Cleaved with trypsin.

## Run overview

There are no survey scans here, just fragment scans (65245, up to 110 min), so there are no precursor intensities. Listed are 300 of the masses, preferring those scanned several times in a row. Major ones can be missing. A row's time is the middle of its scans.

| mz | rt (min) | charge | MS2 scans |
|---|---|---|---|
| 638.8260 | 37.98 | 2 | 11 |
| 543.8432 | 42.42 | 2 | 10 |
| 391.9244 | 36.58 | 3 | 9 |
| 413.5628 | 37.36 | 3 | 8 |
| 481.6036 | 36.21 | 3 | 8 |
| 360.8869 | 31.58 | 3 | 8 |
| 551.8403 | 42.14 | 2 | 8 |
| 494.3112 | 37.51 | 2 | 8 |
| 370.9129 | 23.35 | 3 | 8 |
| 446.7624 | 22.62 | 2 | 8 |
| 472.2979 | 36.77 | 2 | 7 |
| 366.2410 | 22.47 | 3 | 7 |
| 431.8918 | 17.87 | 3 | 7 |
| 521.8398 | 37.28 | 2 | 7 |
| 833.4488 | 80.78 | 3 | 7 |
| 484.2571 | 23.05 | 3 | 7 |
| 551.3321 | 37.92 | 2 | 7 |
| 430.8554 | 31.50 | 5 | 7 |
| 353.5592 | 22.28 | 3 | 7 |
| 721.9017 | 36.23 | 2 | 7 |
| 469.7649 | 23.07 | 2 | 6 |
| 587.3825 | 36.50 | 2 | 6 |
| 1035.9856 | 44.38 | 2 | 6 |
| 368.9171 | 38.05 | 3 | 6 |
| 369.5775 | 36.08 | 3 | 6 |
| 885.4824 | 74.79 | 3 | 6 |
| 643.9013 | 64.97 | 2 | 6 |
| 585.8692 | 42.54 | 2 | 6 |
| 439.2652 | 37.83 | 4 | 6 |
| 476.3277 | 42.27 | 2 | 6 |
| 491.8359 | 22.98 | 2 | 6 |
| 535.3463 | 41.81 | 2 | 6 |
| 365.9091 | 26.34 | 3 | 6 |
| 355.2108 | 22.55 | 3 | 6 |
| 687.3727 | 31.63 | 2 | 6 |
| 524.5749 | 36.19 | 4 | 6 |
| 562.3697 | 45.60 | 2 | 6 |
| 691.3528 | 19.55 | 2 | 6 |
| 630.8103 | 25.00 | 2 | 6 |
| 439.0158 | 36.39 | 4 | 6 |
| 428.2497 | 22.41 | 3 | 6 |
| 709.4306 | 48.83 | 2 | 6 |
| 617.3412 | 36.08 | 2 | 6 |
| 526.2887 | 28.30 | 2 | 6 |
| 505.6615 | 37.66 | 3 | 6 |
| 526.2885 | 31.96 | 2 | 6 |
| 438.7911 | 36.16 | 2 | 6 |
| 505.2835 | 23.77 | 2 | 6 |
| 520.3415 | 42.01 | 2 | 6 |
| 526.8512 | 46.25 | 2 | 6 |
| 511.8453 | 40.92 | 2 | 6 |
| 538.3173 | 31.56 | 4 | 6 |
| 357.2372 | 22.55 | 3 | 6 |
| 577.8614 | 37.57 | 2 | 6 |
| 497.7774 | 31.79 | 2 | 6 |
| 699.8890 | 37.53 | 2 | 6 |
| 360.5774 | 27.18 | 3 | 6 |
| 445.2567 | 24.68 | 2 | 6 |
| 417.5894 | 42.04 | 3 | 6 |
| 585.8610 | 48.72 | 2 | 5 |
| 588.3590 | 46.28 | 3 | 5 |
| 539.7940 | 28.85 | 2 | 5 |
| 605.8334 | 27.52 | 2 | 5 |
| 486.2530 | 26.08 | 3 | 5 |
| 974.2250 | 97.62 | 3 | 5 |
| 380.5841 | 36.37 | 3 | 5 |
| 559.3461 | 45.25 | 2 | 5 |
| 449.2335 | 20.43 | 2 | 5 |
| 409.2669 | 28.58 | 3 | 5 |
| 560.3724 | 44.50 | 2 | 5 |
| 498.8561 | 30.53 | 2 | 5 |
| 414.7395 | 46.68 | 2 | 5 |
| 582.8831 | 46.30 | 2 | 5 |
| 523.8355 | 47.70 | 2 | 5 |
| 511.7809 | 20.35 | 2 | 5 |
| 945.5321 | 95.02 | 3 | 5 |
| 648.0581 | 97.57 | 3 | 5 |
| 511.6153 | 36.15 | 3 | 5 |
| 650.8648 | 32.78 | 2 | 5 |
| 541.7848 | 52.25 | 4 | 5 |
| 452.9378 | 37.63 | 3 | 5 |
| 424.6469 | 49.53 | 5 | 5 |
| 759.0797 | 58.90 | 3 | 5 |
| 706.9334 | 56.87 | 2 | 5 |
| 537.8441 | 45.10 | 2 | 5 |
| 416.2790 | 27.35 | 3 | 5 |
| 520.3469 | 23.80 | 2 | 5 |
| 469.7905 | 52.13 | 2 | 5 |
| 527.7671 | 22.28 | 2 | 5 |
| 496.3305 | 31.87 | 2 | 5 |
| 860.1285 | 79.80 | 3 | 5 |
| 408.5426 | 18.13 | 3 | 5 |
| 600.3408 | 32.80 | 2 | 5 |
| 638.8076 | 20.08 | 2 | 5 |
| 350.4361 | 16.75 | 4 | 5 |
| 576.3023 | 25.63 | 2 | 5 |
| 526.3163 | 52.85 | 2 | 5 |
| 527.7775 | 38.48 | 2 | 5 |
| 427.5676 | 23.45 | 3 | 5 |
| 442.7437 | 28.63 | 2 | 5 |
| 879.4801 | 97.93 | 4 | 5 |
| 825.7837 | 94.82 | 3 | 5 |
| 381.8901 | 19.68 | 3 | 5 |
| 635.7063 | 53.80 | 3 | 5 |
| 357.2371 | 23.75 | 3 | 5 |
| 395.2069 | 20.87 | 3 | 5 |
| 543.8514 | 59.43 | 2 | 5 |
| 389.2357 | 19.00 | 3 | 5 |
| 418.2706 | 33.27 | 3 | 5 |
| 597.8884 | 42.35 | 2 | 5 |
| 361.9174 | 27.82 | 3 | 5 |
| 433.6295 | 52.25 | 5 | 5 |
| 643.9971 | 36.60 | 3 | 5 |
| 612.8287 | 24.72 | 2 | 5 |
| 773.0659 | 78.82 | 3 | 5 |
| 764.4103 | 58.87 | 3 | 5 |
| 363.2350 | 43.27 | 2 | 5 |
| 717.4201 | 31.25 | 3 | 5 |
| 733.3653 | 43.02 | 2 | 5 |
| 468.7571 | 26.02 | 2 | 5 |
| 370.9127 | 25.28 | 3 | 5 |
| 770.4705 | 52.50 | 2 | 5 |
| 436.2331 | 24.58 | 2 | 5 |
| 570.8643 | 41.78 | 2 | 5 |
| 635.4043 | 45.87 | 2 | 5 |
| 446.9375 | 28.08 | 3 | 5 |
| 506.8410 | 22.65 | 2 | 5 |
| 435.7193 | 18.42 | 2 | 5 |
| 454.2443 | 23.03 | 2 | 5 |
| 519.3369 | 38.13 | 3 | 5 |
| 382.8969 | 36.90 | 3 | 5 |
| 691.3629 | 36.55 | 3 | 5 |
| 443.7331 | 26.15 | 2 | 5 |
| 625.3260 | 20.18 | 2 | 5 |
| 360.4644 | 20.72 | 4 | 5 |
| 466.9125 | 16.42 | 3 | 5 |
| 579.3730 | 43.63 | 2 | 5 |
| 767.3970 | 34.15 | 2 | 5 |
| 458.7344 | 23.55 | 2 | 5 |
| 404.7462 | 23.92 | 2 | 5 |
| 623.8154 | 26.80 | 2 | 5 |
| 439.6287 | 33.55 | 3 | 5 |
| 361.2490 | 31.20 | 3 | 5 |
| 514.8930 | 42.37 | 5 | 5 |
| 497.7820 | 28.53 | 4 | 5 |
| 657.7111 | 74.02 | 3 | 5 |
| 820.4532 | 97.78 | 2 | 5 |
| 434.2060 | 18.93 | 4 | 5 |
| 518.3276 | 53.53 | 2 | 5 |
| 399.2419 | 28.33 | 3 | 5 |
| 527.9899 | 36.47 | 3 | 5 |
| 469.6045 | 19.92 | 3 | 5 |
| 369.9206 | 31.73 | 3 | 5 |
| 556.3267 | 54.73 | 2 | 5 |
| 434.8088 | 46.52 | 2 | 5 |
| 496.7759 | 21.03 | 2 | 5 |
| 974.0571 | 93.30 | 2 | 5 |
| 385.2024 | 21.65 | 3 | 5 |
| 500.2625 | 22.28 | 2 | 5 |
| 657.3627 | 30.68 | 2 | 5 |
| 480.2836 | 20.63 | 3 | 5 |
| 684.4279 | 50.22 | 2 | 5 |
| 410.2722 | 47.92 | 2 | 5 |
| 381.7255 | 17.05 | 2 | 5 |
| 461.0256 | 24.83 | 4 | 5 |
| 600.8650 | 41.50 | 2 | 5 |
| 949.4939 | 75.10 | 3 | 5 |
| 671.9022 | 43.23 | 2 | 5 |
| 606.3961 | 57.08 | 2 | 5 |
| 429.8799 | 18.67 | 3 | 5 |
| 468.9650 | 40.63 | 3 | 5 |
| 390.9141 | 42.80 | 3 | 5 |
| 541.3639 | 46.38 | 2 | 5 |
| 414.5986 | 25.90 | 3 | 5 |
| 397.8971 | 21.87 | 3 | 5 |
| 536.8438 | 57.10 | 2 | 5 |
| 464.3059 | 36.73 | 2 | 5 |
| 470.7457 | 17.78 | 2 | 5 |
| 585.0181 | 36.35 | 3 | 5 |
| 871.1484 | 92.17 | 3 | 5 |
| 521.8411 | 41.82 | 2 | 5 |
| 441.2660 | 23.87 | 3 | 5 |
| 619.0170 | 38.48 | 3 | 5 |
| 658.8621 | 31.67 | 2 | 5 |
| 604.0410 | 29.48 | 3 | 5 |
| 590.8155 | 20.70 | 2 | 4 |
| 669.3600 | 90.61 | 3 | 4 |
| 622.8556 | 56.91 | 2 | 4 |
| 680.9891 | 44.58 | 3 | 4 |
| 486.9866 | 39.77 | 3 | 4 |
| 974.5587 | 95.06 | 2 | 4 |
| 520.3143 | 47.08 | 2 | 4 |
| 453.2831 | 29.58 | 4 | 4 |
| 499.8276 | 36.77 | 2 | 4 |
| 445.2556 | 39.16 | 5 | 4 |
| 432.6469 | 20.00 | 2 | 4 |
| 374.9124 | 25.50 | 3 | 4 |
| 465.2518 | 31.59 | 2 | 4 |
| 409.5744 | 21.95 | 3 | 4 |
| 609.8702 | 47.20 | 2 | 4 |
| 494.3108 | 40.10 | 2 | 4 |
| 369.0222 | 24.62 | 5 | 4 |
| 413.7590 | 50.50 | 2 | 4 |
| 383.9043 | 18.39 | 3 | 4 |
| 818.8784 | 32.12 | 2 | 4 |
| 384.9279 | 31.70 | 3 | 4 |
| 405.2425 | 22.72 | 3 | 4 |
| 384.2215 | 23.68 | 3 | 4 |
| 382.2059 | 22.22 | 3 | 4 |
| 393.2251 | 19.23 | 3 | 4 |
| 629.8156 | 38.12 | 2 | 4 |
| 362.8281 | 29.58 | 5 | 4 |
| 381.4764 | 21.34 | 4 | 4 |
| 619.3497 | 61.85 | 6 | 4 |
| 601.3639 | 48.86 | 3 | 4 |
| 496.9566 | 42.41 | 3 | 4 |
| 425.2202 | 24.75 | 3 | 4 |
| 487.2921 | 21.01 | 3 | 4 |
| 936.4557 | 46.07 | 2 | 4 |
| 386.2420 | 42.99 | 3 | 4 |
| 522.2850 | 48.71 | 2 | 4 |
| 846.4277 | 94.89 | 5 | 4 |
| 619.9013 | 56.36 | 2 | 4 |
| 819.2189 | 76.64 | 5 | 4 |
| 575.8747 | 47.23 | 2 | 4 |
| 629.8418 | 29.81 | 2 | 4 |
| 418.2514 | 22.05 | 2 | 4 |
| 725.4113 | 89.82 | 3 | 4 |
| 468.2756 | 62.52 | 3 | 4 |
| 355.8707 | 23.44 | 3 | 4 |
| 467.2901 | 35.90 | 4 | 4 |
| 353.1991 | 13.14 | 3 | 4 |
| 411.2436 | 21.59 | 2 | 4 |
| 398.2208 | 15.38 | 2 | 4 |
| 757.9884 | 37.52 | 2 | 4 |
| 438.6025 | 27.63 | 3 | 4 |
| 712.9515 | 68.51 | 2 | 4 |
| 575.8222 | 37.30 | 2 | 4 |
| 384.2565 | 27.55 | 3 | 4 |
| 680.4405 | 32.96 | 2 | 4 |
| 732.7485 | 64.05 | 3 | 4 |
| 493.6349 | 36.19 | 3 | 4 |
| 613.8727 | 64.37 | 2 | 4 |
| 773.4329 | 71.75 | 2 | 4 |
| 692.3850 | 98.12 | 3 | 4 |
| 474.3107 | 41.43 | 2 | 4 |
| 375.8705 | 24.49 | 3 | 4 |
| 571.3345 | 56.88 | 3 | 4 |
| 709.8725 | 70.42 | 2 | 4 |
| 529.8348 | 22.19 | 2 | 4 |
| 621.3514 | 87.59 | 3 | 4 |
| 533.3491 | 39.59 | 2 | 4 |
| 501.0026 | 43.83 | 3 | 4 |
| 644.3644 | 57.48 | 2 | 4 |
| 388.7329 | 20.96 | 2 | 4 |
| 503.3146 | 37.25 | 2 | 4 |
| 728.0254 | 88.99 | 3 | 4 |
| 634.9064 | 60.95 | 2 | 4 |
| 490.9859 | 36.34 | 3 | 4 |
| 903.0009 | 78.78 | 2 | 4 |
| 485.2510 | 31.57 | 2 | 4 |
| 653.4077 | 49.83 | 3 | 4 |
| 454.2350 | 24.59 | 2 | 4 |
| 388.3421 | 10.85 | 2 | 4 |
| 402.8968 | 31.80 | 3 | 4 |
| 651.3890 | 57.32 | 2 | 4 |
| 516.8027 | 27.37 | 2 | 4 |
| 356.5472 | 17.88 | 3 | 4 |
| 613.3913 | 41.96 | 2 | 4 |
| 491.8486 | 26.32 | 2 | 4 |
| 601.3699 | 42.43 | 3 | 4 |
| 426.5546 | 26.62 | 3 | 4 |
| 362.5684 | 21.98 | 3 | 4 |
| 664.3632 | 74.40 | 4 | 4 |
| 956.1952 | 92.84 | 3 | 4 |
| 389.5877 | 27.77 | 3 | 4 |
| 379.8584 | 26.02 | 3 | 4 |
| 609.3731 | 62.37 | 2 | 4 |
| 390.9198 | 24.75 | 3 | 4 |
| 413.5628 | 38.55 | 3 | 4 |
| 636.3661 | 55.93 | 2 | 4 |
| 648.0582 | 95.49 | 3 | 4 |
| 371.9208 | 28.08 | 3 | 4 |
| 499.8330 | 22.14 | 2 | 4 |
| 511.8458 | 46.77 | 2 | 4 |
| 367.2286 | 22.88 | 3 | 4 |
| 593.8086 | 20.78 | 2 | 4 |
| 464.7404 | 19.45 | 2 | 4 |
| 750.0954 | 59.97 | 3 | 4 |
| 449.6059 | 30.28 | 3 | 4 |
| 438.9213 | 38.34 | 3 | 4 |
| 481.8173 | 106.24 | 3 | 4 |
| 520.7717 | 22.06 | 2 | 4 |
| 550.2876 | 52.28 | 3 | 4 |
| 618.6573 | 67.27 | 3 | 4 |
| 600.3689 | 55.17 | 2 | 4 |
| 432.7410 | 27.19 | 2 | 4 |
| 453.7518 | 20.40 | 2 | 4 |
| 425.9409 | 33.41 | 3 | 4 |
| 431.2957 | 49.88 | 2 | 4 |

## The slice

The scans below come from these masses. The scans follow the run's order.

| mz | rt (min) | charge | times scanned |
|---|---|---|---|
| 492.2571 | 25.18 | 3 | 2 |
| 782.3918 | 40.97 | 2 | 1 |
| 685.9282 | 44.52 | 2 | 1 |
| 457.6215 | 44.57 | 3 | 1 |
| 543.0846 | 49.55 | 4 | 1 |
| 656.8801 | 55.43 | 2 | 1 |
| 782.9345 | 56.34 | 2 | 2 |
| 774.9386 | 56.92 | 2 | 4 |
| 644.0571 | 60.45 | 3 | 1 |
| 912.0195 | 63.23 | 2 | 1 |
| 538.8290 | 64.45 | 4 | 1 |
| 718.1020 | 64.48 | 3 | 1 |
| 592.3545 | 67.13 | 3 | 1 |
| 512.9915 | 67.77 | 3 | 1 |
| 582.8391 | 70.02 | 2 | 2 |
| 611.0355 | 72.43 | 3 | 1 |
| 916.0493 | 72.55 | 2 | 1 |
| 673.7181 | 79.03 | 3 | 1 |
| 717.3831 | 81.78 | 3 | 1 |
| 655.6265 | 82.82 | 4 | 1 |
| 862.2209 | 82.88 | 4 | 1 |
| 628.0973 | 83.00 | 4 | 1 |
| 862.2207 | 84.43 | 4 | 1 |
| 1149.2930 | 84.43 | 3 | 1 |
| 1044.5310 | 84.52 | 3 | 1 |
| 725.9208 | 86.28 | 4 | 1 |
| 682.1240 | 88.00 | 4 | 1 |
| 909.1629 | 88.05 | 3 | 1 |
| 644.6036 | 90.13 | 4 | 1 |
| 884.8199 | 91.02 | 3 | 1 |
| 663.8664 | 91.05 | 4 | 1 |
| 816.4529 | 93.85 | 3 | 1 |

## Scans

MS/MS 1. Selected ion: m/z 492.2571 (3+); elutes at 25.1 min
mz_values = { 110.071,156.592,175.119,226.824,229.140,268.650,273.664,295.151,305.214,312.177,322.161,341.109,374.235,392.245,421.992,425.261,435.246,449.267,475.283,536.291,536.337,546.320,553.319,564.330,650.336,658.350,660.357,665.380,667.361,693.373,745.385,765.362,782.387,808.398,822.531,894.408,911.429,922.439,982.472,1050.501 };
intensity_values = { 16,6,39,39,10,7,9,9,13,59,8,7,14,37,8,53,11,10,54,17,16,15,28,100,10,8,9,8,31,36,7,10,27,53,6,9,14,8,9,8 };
What each peak is: y1 at 175.12 | y2 at 312.18 | y2^2+ at 156.59 | y3 at 425.26 | y4 at 553.32 | y5 at 667.36 | y6 at 782.39 | y7 at 911.43 | y8 at 982.47 | b1 at 392.25 | b3 at 564.33 | b4 at 693.37 | b5 at 808.40 | b6 at 922.44 | b7 at 1050.50 | y2-17 at 295.15 | y4-17 at 536.29 | y4-17^2+ at 268.65 | y5-17 at 650.34 | y6-17 at 765.36 | y7-17 at 894.41 | b2-18 at 475.28 | b3-18 at 546.32 | a3 at 536.34 | a4 at 665.38 | imm. H at 110.07 | cleaved tag at 305.21
Top candidate: [TMTpro]-STAEDNQIHR (confidence 99%)

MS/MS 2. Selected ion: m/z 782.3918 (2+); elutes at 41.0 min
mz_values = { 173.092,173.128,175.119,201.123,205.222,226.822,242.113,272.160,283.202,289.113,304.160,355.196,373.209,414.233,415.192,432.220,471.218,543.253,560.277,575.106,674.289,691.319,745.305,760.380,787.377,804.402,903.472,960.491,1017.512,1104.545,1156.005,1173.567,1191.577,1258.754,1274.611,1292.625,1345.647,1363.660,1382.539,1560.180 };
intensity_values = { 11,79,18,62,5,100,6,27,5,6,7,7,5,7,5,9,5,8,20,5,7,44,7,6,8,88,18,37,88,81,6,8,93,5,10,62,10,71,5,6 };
What each peak is: y1 at 175.12 | y2 at 304.16 | y3 at 432.22 | y4 at 560.28 | y5 at 691.32 | y6 at 804.40 | y7 at 903.47 | y8 at 960.49 | y9 at 1017.51 | y10 at 1104.55 | y11 at 1191.58 | y12 at 1292.63 | y13 at 1363.66 | b2 at 201.12 | b3 at 272.16 | b4 at 373.21 | b9 at 760.38 | y3-17 at 415.19 | y4-17 at 543.25 | y5-17 at 674.29 | y6-17 at 787.38 | y11-18 at 1173.57 | y12-18 at 1274.61 | y13-18 at 1345.65 | b4-18 at 355.20 | a2 at 173.13 | int(AT) at 173.09 | int(SSGG) at 289.11
Top candidate: TVATSSGGVLMQQER (confidence 99%)

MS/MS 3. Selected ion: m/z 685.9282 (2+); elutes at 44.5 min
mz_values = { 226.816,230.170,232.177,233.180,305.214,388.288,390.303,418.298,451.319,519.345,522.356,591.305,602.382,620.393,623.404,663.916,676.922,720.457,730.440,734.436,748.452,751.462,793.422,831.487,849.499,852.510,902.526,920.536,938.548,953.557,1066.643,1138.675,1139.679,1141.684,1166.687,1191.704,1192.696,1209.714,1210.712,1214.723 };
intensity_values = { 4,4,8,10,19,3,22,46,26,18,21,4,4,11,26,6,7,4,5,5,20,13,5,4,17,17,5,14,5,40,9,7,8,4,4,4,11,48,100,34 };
What each peak is: y1 at 451.32 | y2 at 522.36 | y3 at 623.40 | y4 at 751.46 | y5 at 852.51 | y6 at 953.56 | b1 at 418.30 | b2 at 519.35 | b3 at 620.39 | b4 at 748.45 | b5 at 849.50 | b6 at 920.54 | y4-17 at 734.44 | b3-18 at 602.38 | b4-18 at 730.44 | b5-18 at 831.49 | b6-18 at 902.53 | a1 at 390.30 | a4 at 720.46 | p-18^2+ at 676.92 | cleaved tag at 305.21
Top candidate: [TMTpro]-ITTQTAK[TMTpro] (confidence 99%)

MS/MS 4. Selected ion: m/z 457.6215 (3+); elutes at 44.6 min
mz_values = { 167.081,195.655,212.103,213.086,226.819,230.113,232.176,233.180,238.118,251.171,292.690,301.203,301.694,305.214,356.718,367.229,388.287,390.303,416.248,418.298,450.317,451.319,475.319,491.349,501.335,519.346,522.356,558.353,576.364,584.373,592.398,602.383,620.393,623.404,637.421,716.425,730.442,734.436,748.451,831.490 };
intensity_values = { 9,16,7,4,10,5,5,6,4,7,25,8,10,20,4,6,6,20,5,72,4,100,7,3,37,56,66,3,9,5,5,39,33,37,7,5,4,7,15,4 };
Same neutral mass as scan 3, in a different charge state and at about the same time. The peaks in common include that scan's b1, b2, b3, b4, y1, y2 and y3.
What each peak is: y1 at 451.32 | y2 at 522.36 | y3 at 623.40 | b1 at 418.30 | b2 at 519.35 | b3 at 620.39 | b4 at 748.45 | y4-17 at 734.44 | y4-18^2+ at 367.23 | b2-18 at 501.34 | b3-18 at 602.38 | b4-18 at 730.44 | b5-18 at 831.49 | a1 at 390.30 | a2 at 491.35 | a3 at 592.40 | int(TQ-18) at 212.10 | int(TQ) at 230.11 | cleaved tag at 305.21
Top candidate: [TMTpro]-ITTQTAK[TMTpro] (confidence 99%)

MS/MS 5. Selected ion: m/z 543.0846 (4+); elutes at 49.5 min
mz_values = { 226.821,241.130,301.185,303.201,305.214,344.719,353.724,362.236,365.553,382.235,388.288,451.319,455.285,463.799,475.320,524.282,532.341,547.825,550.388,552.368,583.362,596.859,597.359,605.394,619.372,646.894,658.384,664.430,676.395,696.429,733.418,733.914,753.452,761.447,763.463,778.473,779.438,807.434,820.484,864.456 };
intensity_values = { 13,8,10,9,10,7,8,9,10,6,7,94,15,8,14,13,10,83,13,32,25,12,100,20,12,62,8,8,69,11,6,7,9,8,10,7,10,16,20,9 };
What each peak is: y1 at 451.32 | y2 at 550.39 | y3 at 664.43 | y4 at 778.47 | b1 at 362.24 | b3^2+ at 455.29 | b5^2+ at 547.83 | b6^2+ at 597.36 | b7^2+ at 646.89 | b8^2+ at 696.43 | b9^2+ at 753.45 | y4-17 at 761.45 | int(K[TMTpro]DQ) at 676.40 | int(K[TMTpro]DQG) at 733.42 | cleaved tag at 305.21
Top candidate: [TMTpro]-GK[TMTpro]DQGVVVNNVK[TMTpro] (confidence 99%)

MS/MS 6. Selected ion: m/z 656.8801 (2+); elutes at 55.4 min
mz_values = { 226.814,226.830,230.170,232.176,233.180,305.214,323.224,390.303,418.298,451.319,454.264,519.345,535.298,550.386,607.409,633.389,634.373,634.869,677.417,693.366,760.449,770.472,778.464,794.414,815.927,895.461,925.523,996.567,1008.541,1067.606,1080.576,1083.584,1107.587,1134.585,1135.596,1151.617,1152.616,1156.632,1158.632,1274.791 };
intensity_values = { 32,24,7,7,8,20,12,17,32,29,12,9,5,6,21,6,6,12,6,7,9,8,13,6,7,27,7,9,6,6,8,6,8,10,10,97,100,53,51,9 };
What each peak is: y5 at 535.30 | y7 at 693.37 | y8 at 794.41 | y9 at 895.46 | b1 at 418.30 | b2 at 519.35 | b4 at 677.42 | b5 at 778.46 | b6 at 925.52 | b7 at 996.57 | b8 at 1067.61 | b5-18 at 760.45 | a1 at 390.30 | cleaved tag at 305.21
Top candidate: [TMTpro]-ITTGTFAAAR (confidence 99%)

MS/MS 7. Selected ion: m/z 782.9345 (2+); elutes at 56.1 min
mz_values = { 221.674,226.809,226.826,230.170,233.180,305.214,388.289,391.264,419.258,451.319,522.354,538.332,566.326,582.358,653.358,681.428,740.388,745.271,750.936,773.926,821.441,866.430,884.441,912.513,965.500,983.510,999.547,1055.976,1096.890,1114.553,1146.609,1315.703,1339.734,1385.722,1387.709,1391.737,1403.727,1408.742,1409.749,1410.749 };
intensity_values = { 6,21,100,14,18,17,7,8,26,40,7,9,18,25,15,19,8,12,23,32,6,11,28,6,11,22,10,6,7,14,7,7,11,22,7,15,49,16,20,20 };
What each peak is: y1 at 451.32 | y5 at 912.51 | y6 at 999.55 | y7 at 1146.61 | b1 at 419.26 | b2 at 566.33 | b3 at 653.36 | b4 at 740.39 | b7 at 1114.55 | a1 at 391.26 | a2 at 538.33 | p-64^2+ at 750.94 | p-18^2+ at 773.93 | cleaved tag at 305.21
Top candidate: [TMTpro]-NFSSQVM[Oxidation]K[TMTpro] (confidence 99%)

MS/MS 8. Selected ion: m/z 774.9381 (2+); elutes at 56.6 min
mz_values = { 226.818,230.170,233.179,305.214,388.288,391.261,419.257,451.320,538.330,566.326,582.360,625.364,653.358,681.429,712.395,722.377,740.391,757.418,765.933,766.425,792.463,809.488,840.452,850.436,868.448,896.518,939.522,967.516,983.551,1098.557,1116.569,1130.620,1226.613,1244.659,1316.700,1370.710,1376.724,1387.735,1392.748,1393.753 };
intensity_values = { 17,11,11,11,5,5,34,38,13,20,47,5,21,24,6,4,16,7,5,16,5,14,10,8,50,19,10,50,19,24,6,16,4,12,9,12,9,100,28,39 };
Compared with scan 7, the neutral mass is about 15.99 Da lighter. Recurring here: scan 7's b1, b2, b3, b4 and y1. Moved by the same mass: that scan's b7 to 1098.56, y5 to 896.52, y6 to 983.55, y7 to 1130.62.
What each peak is: y1 at 451.32 | y2 at 582.36 | y3 at 681.43 | y4 at 809.49 | y5 at 896.52 | y6 at 983.55 | y7 at 1130.62 | b1 at 419.26 | b2 at 566.33 | b3 at 653.36 | b4 at 740.39 | b5 at 868.45 | b6 at 967.52 | b7 at 1098.56 | y4-17 at 792.46 | b4-18 at 722.38 | b5-18 at 850.44 | a1 at 391.26 | a2 at 538.33 | a3 at 625.36 | a4 at 712.40 | a5 at 840.45 | a6 at 939.52 | p-18^2+ at 765.93 | p-17^2+ at 766.43 | cleaved tag at 305.21
Top candidate: [TMTpro]-NFSSQVMK[TMTpro] (confidence 99%)

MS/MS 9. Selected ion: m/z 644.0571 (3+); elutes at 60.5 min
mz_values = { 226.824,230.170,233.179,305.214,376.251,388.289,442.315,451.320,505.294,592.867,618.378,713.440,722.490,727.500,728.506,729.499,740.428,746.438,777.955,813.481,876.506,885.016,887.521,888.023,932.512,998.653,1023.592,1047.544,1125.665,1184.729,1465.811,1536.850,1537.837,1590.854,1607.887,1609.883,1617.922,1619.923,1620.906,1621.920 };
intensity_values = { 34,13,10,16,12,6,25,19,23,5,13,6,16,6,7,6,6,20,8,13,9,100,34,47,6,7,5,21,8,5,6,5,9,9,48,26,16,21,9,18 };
What each peak is: y1 at 451.32 | y2^2+ at 442.32 | y3 at 998.65 | y4 at 1184.73 | y4^2+ at 592.87 | y6^2+ at 713.44 | y7^2+ at 777.96 | b1 at 376.25 | b2 at 505.29 | b3 at 618.38 | b4 at 746.44 | b5 at 932.51 | b6 at 1047.54 | b7^2+ at 740.43 | cleaved tag at 305.21
Top candidate: [TMTpro]-AELQWDK[TMTpro]K[TMTpro] (confidence 80%); or [TMTpro]-AEIQWDK[TMTpro]K[TMTpro] (confidence 15%)
Mass alone cannot separate the I and L versions.

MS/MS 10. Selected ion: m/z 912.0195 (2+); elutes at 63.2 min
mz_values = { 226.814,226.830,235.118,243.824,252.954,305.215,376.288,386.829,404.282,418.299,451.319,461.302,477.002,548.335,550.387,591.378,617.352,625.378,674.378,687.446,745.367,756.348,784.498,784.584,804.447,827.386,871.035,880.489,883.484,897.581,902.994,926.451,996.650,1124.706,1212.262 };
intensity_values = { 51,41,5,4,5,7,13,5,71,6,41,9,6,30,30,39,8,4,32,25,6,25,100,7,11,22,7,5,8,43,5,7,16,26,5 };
What each peak is: y1 at 451.32 | y2 at 550.39 | y3 at 687.45 | y4 at 784.50 | y5 at 897.58 | y6 at 996.65 | y8 at 1124.71 | b1 at 404.28 | b2 at 461.30 | b3 at 548.34 | b5 at 756.35 | b6 at 827.39 | b7 at 926.45 | a1 at 376.29 | int(PH) at 235.12 | cleaved tag at 305.22
Top candidate: [TMTpro]-VGSC[Trioxidation]GAVLPHVK[TMTpro] (confidence 90%)

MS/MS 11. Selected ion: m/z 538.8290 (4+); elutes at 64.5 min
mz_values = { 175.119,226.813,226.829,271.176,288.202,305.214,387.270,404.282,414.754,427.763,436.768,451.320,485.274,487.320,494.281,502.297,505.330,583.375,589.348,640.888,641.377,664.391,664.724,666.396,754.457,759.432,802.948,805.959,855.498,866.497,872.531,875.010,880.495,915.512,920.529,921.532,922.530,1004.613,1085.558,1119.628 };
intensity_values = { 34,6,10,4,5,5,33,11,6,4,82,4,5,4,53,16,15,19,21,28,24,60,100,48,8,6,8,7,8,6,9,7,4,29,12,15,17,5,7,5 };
What each peak is: y1 at 175.12 | y2 at 288.20 | y3 at 387.27 | y4 at 502.30 | y7 at 872.53 | y7^2+ at 436.77 | y8^2+ at 494.28 | y12^2+ at 875.01 | b1 at 404.28 | b2 at 505.33 | b5^2+ at 583.38 | b6^2+ at 640.89 | b10^3+ at 589.35 | y2-17 at 271.18 | y4-17 at 485.27 | y5-17 at 641.38 | y6-17 at 754.46 | y7-17 at 855.50 | y7-18^2+ at 427.76 | y9-17 at 1085.56 | y10-17^2+ at 759.43 | y12-17^2+ at 866.50 | b2-18 at 487.32 | cleaved tag at 305.21
Top candidate: [TMTpro]-VTIK[TMTpro]DDTIRDVIR (confidence 99%)

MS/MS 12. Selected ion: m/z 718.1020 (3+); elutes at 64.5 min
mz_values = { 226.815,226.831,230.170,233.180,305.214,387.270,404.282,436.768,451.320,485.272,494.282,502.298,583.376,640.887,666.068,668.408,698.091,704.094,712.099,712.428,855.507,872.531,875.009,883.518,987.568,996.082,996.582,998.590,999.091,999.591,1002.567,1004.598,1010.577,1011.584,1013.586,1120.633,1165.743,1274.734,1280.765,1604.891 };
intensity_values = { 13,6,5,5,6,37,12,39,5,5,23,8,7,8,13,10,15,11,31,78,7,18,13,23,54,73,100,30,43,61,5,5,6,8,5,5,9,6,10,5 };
Same neutral mass as scan 11, at another charge and at about the same time. The peaks in common include that scan's b5^2+, b6^2+, y3, y4, y7, y7^2+, y8^2+ and y12^2+.
What each peak is: y3 at 387.27 | y4 at 502.30 | y7 at 872.53 | y7^2+ at 436.77 | y8^2+ at 494.28 | y12^2+ at 875.01 | b1 at 404.28 | b5 at 1165.74 | b5^2+ at 583.38 | b6 at 1280.77 | b6^2+ at 640.89 | b10^2+ at 883.52 | y4-17 at 485.27 | y7-17 at 855.51 | p-18^3+ at 712.10 | p-17^3+ at 712.43 | cleaved tag at 305.21
Top candidate: [TMTpro]-VTIK[TMTpro]DDTIRDVIR (confidence 90%)

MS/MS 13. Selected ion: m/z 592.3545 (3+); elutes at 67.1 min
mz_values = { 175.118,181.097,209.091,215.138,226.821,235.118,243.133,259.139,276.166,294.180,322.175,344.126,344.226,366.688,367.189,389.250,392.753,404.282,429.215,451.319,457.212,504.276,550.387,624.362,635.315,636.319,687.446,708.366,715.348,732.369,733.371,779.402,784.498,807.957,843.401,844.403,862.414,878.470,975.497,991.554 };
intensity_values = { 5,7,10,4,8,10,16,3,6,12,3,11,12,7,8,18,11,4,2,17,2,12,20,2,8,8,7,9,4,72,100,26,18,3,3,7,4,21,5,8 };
Compared with scan 10, the neutral mass is about 47.98 Da lighter. Shared peaks include scan 10's b1, y1, y2, y3 and y4. Moved by the same mass: scan 10's b5 to 708.37, b6 to 779.40, b7 to 878.47.
What each peak is: y1 at 451.32 | y2 at 550.39 | y3 at 687.45 | y3^2+ at 344.23 | y4 at 784.50 | y4^2+ at 392.75 | b1 at 404.28 | b5 at 708.37 | b6 at 779.40 | b7 at 878.47 | b8 at 991.55
Top candidate: [TMTpro]-VGSCGAVLPHVK[TMTpro] (confidence 99%)

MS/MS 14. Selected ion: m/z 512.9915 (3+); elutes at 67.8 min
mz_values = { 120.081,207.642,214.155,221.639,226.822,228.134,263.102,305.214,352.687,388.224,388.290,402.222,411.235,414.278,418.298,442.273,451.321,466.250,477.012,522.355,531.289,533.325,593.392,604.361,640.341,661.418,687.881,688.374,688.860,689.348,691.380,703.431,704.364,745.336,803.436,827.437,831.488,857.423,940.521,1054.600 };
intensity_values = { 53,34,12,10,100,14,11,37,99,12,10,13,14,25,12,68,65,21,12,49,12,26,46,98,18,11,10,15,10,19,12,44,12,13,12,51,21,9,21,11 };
What each peak is: y1 at 451.32 | y2 at 522.36 | y3 at 593.39 | b1 at 418.30 | b2 at 533.33 | b3 at 604.36 | b4 at 703.43 | b5 at 831.49 | cleaved tag at 305.21
Top candidate: [TMTpro]-IDAVQLAAK[TMTpro] (confidence 50%); or [TMTpro]-IDAVQIAAK[TMTpro] (confidence 50%)
Mass alone cannot separate the I and L versions.

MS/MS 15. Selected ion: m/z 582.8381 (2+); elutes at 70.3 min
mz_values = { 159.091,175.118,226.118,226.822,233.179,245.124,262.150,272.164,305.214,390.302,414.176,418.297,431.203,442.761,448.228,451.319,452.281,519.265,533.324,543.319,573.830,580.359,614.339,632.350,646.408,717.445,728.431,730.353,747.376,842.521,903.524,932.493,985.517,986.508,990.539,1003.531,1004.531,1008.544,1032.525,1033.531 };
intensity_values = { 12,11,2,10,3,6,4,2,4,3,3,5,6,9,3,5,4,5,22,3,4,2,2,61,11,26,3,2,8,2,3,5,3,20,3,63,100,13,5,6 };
What each peak is: y1 at 175.12 | y2 at 262.15 | y3 at 448.23 | y4 at 519.27 | y5 at 632.35 | y6 at 747.38 | b1 at 418.30 | b2 at 533.32 | b3 at 646.41 | b4 at 717.45 | b5 at 903.52 | y2-17 at 245.12 | y3-17 at 431.20 | y5-18 at 614.34 | y6-17 at 730.35 | a1 at 390.30 | p-18^2+ at 573.83 | imm. W at 159.09 | cleaved tag at 305.21
Top candidate: [TMTpro]-IDLAWSR (confidence 99%)

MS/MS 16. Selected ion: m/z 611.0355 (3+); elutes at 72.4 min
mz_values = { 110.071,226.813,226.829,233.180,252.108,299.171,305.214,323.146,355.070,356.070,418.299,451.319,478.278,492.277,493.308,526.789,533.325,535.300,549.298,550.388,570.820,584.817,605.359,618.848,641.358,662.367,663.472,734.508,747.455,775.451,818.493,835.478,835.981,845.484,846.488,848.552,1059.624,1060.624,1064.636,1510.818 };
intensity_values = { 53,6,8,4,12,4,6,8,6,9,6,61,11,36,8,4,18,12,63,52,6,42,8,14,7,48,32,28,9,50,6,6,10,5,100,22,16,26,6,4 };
What each peak is: y1 at 451.32 | y2 at 550.39 | y3 at 663.47 | y4 at 734.51 | y5 at 848.55 | y6^2+ at 493.31 | b1 at 418.30 | b2 at 533.33 | b3 at 662.37 | b4 at 775.45 | b5 at 846.49 | b6^2+ at 492.28 | b7^2+ at 549.30 | b8^2+ at 584.82 | b9^2+ at 641.36 | a4 at 747.46 | a5 at 818.49 | p-17^3+ at 605.36 | int(HN) at 252.11 | int(NAL) at 299.17 | int(AHN) at 323.15 | imm. H at 110.07 | cleaved tag at 305.21
Top candidate: [TMTpro]-LDELAHNALVK[TMTpro] (confidence 99%)

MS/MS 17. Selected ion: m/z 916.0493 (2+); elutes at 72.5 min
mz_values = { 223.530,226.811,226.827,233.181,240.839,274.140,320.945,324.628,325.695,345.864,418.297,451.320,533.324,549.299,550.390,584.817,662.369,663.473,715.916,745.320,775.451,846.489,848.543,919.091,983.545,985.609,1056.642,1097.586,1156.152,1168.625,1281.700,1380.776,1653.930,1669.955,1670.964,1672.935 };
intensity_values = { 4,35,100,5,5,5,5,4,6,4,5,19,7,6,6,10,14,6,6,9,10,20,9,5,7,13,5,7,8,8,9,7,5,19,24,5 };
The same neutral mass as scan 16, at another charge and at about the same time. Shared peaks include that scan's b4, b5, b7^2+, b8^2+, y1, y2, y3 and y5.
What each peak is: y1 at 451.32 | y2 at 550.39 | y3 at 663.47 | y5 at 848.54 | y6 at 985.61 | y7 at 1056.64 | b1 at 418.30 | b2 at 533.32 | b3 at 662.37 | b4 at 775.45 | b5 at 846.49 | b6 at 983.55 | b7 at 1097.59 | b7^2+ at 549.30 | b8 at 1168.63 | b8^2+ at 584.82 | b9 at 1281.70 | b10 at 1380.78
Top candidate: [TMTpro]-LDELAHNALVK[TMTpro] (confidence 99%)

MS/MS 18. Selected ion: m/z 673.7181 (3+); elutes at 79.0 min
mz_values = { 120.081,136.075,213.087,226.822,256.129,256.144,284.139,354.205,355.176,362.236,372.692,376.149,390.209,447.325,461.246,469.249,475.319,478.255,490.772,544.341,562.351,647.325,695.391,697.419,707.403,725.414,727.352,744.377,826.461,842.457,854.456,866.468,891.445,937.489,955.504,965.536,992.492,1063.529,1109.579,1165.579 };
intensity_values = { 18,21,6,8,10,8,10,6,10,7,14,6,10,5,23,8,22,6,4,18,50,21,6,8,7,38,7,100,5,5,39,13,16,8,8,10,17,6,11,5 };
What each peak is: y4 at 842.46 | b4 at 695.39 | b7 at 866.47 | b8 at 965.54 | y2-18 at 562.35 | imm. F at 120.08 | imm. Y at 136.08
Top candidate: [TMTpro]-IYGGGGGVIVFDEK[TMTpro] (confidence 90%)
Apparently also in the isolation window: [TMTpro]-GISYETATFPWAASGR (3+), giving y4 at 390.21 | y5 at 461.25 | b2 at 475.32 | y6 at 647.33 | b4 at 725.41 | y7 at 744.38 | b5 at 854.46 | y8 at 891.45 | b6 at 955.50 | y9 at 992.49 | y10 at 1063.53

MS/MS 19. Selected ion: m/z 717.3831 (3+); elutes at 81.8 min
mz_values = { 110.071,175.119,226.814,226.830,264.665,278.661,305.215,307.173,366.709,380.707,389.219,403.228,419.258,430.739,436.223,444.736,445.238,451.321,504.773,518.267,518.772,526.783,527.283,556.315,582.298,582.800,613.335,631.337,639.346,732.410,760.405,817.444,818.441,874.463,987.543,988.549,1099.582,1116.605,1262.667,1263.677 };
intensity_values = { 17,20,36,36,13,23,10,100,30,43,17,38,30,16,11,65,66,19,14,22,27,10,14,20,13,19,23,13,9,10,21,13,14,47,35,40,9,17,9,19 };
What each peak is: y1 at 175.12 | y3 at 403.23 | y5 at 631.34 | y7 at 817.44 | y8 at 874.46 | y9 at 987.54 | y11 at 1262.67 | b1 at 419.26 | b2 at 556.32 | b2^2+ at 278.66 | b3 at 613.34 | b3^2+ at 307.17 | b4 at 760.41 | b4^2+ at 380.71 | b5^2+ at 444.74 | b7^2+ at 582.30 | b5-17^2+ at 436.22 | a4 at 732.41 | int(FQL) at 389.22 | imm. H at 110.07 | cleaved tag at 305.22 | b5^2+ iso1 at 445.24 | b7^2+ iso1 at 582.80 | y9 iso1 at 988.55
Top candidate: [TMTpro]-NHGFQFQLGSVIDIDR (confidence 99%)

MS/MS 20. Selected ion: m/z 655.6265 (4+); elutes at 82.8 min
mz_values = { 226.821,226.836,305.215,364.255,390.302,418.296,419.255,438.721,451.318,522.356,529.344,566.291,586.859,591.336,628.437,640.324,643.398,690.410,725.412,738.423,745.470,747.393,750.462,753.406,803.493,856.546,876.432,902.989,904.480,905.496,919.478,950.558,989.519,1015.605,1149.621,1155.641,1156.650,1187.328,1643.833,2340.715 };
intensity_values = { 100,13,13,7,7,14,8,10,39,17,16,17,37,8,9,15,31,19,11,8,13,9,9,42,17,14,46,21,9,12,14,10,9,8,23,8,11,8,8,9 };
What each peak is: y1 at 451.32 | y4^2+ at 529.34 | y5^2+ at 586.86 | y6^2+ at 643.40 | y8^2+ at 750.46 | b1 at 419.26 | b4 at 747.39 | b5 at 876.43 | b6 at 989.52 | cleaved tag at 305.22
Top candidate: [TMTpro]-NVNDELMTLLN[Deamidated]SSK[TMTpro]K[TMTpro] (confidence 98%)

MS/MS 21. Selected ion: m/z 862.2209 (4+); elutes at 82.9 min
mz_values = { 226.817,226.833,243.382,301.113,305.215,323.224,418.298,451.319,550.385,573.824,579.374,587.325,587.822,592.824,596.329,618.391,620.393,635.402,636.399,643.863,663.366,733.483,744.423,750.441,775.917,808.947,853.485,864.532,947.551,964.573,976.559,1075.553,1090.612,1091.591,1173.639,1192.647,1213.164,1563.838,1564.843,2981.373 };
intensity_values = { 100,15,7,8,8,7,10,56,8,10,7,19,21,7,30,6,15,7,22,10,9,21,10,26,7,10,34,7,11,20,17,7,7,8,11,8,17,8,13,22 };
What each peak is: y1 at 451.32 | y2 at 579.37 | y3 at 636.40 | y4 at 750.44 | y6 at 964.57 | b1 at 418.30 | b3 at 620.39 | b4 at 733.48 | b6 at 976.56 | b7 at 1090.61 | y3-18 at 618.39 | y6-17 at 947.55 | b8-18 at 1173.64 | int(N[Deamidated]GQ) at 301.11 | cleaved tag at 305.22
Top candidate: [TMTpro]-LTTLQDNTITTSLQYAN[Deamidated]GQITLNGQK[TMTpro] (confidence 80%); or something else (confidence 20%)

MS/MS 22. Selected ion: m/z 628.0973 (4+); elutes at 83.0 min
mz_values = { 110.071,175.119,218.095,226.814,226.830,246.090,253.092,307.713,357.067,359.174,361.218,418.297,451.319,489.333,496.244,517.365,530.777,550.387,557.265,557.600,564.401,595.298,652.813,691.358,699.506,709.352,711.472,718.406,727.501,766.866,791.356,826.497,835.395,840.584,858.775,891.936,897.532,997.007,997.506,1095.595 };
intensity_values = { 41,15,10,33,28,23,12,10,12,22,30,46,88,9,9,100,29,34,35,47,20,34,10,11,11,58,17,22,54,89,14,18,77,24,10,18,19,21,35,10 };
What each peak is: y1 at 175.12 | y3 at 361.22 | y9 at 791.36 | y11^2+ at 530.78 | y12^2+ at 595.30 | y13^2+ at 652.81 | y14^2+ at 709.35 | y15^2+ at 766.87 | y16^2+ at 835.40 | y16^3+ at 557.27 | y17^2+ at 891.94 | y19^2+ at 997.01 | b1 at 418.30 | b2 at 517.37 | b4 at 727.50 | b5 at 840.58 | a4 at 699.51 | int(HD) at 253.09 | imm. H at 110.07 | y16^3+ iso1 at 557.60 | y19^2+ iso1 at 997.51
Top candidate: [TMTpro]-IVPLIHDIDELRGGGGSDSVR (confidence 99%)

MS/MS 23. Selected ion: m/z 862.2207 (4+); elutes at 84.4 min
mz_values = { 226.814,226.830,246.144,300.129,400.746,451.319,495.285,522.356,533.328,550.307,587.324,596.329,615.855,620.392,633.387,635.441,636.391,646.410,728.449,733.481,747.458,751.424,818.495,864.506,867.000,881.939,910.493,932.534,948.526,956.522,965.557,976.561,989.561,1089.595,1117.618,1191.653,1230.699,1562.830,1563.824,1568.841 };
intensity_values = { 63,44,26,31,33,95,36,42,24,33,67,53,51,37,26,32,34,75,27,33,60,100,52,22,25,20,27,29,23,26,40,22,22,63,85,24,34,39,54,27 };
What each peak is: y1 at 451.32 | y3 at 636.39 | y4 at 751.42 | y5 at 864.51 | y6 at 965.56 | b3 at 620.39 | b4 at 733.48 | b6 at 976.56 | b8 at 1191.65 | y6-17 at 948.53 | int(NGQ) at 300.13
Top candidate: [TMTpro]-LTTLQDNTITTSLQYANGQITLN[Deamidated]GQK[TMTpro] (confidence 90%)

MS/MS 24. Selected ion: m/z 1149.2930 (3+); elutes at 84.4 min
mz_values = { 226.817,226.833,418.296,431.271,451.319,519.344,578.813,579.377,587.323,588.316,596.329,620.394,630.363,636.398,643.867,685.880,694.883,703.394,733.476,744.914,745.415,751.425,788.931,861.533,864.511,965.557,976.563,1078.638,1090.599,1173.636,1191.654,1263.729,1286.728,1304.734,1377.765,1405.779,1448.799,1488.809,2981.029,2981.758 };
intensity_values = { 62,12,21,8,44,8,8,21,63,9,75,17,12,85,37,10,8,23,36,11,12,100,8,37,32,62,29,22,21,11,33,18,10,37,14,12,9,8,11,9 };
Same neutral mass as scan 23, at another charge and at about the same time. Shared peaks include scan 23's b4, b6, b8, y1, y3, y4, y5 and y6.
What each peak is: y1 at 451.32 | y2 at 579.38 | y3 at 636.40 | y4 at 751.43 | y5 at 864.51 | y6 at 965.56 | y7 at 1078.64 | y9 at 1263.73 | y10 at 1377.77 | y11 at 1448.80 | b1 at 418.30 | b2 at 519.34 | b3 at 620.39 | b4 at 733.48 | b5 at 861.53 | b6 at 976.56 | b7 at 1090.60 | b8 at 1191.65 | b9 at 1304.73 | b10 at 1405.78 | b8-18 at 1173.64 | b9-18 at 1286.73 | b11-18 at 1488.81
Top candidate: [TMTpro]-LTTLQDNTITTSLQYANGQITLN[Deamidated]GQK[TMTpro] (confidence 99%)

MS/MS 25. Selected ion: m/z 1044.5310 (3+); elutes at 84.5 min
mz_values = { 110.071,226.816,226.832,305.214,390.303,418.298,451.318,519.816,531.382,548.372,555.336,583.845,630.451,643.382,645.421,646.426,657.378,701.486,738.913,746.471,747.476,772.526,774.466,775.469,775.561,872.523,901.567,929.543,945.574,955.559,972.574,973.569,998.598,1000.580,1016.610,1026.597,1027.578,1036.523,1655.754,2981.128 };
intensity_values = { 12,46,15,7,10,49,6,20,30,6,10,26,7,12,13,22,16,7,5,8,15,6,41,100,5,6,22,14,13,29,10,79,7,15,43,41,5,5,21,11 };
What each peak is: y14 at 1655.75 | b3 at 630.45 | b4 at 701.49 | b5 at 772.53 | b6 at 901.57 | b7^2+ at 519.82 | b8^2+ at 555.34 | b9^2+ at 583.85 | b10^2+ at 657.38 | b11^2+ at 738.91 | imm. H at 110.07 | cleaved tag at 305.21
Top candidate: [TMTpro]-VLLAAEHAGFYPTGEFTQLNSYENR (confidence 85%); or something else (confidence 15%)

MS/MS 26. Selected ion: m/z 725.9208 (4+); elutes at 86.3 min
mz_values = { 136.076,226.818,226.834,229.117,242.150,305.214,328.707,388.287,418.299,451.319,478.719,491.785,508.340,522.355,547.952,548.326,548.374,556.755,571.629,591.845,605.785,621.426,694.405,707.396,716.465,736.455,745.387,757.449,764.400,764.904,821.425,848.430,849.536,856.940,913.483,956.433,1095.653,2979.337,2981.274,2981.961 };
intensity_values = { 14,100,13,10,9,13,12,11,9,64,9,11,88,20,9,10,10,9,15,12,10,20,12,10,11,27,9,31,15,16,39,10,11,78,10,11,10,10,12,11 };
What each peak is: y1 at 451.32 | y2 at 508.34 | y3 at 621.43 | y4 at 736.46 | y5 at 849.54 | b3^2+ at 328.71 | b4 at 757.45 | b6^2+ at 491.79 | b7 at 1095.65 | b7^2+ at 548.33 | b8^2+ at 591.85 | b11^2+ at 764.40 | b12^2+ at 821.43 | b13^2+ at 856.94 | b14^2+ at 913.48 | b13-17^2+ at 848.43 | int(ID) at 229.12 | int(QL) at 242.15 | cleaved tag at 305.21 | b11^2+ iso1 at 764.90
Top candidate: [TMTpro]-HTITPQLSTEDNALLLIDLGK[TMTpro] (confidence 99%)

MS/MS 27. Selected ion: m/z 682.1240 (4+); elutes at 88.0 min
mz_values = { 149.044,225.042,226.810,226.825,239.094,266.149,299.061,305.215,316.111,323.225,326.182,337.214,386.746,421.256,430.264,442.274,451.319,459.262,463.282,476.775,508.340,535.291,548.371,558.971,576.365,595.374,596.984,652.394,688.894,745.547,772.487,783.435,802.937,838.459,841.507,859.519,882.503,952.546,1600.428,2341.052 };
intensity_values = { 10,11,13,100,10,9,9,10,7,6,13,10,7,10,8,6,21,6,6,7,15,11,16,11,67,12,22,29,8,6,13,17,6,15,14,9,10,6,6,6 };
What each peak is: y1 at 451.32 | y2 at 508.34 | y3 at 595.37 | y4 at 652.39 | y5 at 783.44 | y6 at 882.50 | b2 at 463.28 | b3 at 576.37 | b5 at 772.49 | b6 at 859.52 | b6-18 at 841.51 | a3 at 548.37 | int(AED) at 316.11 | cleaved tag at 305.22
Top candidate: [TMTpro]-TGLPVSIAEDPLSC[Carbamidomethyl]VVMGSGK[TMTpro] (confidence 99%)

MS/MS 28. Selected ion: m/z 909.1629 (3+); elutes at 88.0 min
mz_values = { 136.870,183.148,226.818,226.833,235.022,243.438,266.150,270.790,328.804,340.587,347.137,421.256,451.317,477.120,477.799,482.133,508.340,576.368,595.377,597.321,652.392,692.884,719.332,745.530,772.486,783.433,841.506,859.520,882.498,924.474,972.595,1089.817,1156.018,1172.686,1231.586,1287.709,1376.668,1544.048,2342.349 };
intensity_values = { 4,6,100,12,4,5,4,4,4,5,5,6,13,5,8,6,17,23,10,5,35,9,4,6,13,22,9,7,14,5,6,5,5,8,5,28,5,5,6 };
Same neutral mass as scan 27, at another charge and at about the same time. Recurring here: that scan's b5, b6, y1, y2, y3, y4, y5 and y6.
What each peak is: y1 at 451.32 | y2 at 508.34 | y3 at 595.38 | y4 at 652.39 | y5 at 783.43 | y6 at 882.50 | b3 at 576.37 | b5 at 772.49 | b6 at 859.52 | b7 at 972.60 | b9 at 1172.69 | b10 at 1287.71 | b6-18 at 841.51 | int(SC[Carbamidomethyl]V) at 347.14 | int(PVSIAE) at 597.32
Top candidate: [TMTpro]-TGLPVSIAEDPLSC[Carbamidomethyl]VVMGSGK[TMTpro] (confidence 99%)

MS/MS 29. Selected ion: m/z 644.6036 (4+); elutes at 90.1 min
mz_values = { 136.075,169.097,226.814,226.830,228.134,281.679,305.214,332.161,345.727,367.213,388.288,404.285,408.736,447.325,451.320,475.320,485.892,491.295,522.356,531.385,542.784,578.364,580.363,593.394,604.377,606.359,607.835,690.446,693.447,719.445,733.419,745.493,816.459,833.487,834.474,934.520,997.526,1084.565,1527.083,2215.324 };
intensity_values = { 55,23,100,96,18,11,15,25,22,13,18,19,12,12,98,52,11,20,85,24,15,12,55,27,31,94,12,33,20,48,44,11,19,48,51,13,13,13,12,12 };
What each peak is: y1 at 451.32 | y2 at 522.36 | y3 at 593.39 | y4 at 690.45 | y4^2+ at 345.73 | y6 at 934.52 | b1 at 491.30 | b2 at 604.38 | b3 at 733.42 | b4 at 834.47 | b5 at 997.53 | b6 at 1084.57 | b4-18 at 816.46 | int(PAY) at 332.16 | imm. Y at 136.08 | cleaved tag at 305.21
Top candidate: [TMTpro]-WLETYSPAYLLEDPAAK[TMTpro] (confidence 99%)

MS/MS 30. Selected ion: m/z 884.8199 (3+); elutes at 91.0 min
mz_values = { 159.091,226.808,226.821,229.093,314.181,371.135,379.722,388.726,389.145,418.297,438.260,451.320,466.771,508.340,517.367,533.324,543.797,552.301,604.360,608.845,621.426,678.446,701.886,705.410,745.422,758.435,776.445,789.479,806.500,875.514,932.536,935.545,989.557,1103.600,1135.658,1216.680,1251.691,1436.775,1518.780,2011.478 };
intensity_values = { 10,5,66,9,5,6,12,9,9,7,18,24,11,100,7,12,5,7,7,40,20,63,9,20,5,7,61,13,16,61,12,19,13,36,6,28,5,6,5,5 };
What each peak is: y1 at 451.32 | y2 at 508.34 | y3 at 621.43 | y4 at 678.45 | y5 at 806.50 | y6 at 935.55 | y8 at 1135.66 | y10 at 1436.78 | b1 at 418.30 | b2 at 533.32 | b3 at 604.36 | b4 at 705.41 | b5 at 776.45 | b6 at 875.51 | b7 at 932.54 | b8 at 989.56 | b9 at 1103.60 | b10 at 1216.68 | y5-17 at 789.48 | b5-18 at 758.44 | int(GGN) at 229.09 | int(WDS-18) at 371.14 | int(WDS) at 389.15 | imm. W at 159.09
Top candidate: [TMTpro]-LDATAVGGNIWDSLEQGLGK[TMTpro] (confidence 99%)

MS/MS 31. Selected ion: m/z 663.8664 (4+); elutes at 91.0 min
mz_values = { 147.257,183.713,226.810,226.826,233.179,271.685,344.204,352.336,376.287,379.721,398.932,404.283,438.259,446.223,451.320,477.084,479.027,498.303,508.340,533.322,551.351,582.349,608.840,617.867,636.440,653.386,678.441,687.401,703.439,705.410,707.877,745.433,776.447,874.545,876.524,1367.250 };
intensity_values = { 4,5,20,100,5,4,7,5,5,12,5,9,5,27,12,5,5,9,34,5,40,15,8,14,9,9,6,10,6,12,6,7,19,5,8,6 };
The same neutral mass as scan 30, at another charge and at about the same time. Shared peaks include scan 30's b2, b4, b5, y1, y2 and y4.
What each peak is: y1 at 451.32 | y2 at 508.34 | y4 at 678.44 | b2 at 533.32 | b4 at 705.41 | b5 at 776.45 | b4-18 at 687.40
Top candidate: [TMTpro]-LDATAVGGNIWDSLEQGLGK[TMTpro] (confidence 90%)

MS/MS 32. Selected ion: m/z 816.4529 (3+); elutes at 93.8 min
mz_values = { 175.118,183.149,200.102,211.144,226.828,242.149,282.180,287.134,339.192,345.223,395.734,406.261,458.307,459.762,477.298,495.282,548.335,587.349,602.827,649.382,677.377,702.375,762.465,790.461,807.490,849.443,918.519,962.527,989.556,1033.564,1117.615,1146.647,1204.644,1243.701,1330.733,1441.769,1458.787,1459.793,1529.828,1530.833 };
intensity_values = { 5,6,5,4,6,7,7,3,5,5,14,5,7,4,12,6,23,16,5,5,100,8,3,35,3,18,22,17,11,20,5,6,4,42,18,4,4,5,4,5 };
What each peak is: y1 at 175.12 | y3 at 345.22 | y4 at 458.31 | y5 at 587.35 | y6 at 702.38 | y7 at 849.44 | y8 at 962.53 | y9 at 1033.56 | y10 at 1146.65 | y11 at 1243.70 | y12 at 1330.73 | y13 at 1458.79 | y14 at 1529.83 | b1 at 406.26 | b2 at 477.30 | b3 at 548.34 | b4 at 677.38 | b5 at 790.46 | b6 at 918.52 | b7 at 989.56 | b8 at 1117.62 | b9 at 1204.64 | y13-17 at 1441.77 | a4 at 649.38 | a5 at 762.47 | int(PL-28) at 183.15 | int(QA) at 200.10 | int(PL) at 211.14 | int(LQ) at 242.15 | int(PLA) at 282.18 | int(AQS) at 287.13 | y13 iso1 at 1459.79 | y14 iso1 at 1530.83
Top candidate: [TMTpro]-TAAELQAQSPLALFDELGLR (confidence 99%)

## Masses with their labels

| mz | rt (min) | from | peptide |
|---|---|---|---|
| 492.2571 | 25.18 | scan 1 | [TMTpro]-STAEDNQIHR |
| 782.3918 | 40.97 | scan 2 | TVATSSGGVLMQQER |
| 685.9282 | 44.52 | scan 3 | [TMTpro]-ITTQTAK[TMTpro] |
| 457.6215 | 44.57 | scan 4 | [TMTpro]-ITTQTAK[TMTpro] |
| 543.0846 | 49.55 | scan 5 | [TMTpro]-GK[TMTpro]DQGVVVNNVK[TMTpro] |
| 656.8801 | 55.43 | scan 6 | [TMTpro]-ITTGTFAAAR |
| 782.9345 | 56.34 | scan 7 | [TMTpro]-NFSSQVM[Oxidation]K[TMTpro] |
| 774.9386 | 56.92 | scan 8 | [TMTpro]-NFSSQVMK[TMTpro] |
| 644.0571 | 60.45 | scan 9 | [TMTpro]-AELQWDK[TMTpro]K[TMTpro] (I or L uncertain) |
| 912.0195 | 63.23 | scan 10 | [TMTpro]-VGSC[Trioxidation]GAVLPHVK[TMTpro] |
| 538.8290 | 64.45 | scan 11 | [TMTpro]-VTIK[TMTpro]DDTIRDVIR |
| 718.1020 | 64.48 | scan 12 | [TMTpro]-VTIK[TMTpro]DDTIRDVIR |
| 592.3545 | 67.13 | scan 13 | [TMTpro]-VGSCGAVLPHVK[TMTpro] |
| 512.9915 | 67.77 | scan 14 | [TMTpro]-IDAVQLAAK[TMTpro] (I or L uncertain) |
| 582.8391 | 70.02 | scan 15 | [TMTpro]-IDLAWSR |
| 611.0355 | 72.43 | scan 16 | [TMTpro]-LDELAHNALVK[TMTpro] |
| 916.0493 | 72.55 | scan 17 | [TMTpro]-LDELAHNALVK[TMTpro] |
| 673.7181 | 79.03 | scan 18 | [TMTpro]-IYGGGGGVIVFDEK[TMTpro] |
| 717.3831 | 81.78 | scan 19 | [TMTpro]-NHGFQFQLGSVIDIDR |
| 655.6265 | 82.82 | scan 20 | [TMTpro]-NVNDELMTLLN[Deamidated]SSK[TMTpro]K[TMTpro] |
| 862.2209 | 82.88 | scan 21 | [TMTpro]-LTTLQDNTITTSLQYAN[Deamidated]GQITLNGQK[TMTpro] (uncertain) |
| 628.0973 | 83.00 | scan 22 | [TMTpro]-IVPLIHDIDELRGGGGSDSVR |
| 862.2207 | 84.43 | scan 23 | [TMTpro]-LTTLQDNTITTSLQYANGQITLN[Deamidated]GQK[TMTpro] |
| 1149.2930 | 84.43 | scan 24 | [TMTpro]-LTTLQDNTITTSLQYANGQITLN[Deamidated]GQK[TMTpro] |
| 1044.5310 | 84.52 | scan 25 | [TMTpro]-VLLAAEHAGFYPTGEFTQLNSYENR |
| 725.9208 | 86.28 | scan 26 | [TMTpro]-HTITPQLSTEDNALLLIDLGK[TMTpro] |
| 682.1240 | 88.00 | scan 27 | [TMTpro]-TGLPVSIAEDPLSC[Carbamidomethyl]VVMGSGK[TMTpro] |
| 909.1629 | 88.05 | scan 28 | [TMTpro]-TGLPVSIAEDPLSC[Carbamidomethyl]VVMGSGK[TMTpro] |
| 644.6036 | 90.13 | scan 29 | [TMTpro]-WLETYSPAYLLEDPAAK[TMTpro] |
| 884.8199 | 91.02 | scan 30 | [TMTpro]-LDATAVGGNIWDSLEQGLGK[TMTpro] |
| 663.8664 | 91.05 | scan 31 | [TMTpro]-LDATAVGGNIWDSLEQGLGK[TMTpro] |
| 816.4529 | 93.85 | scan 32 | [TMTpro]-TAAELQAQSPLALFDELGLR |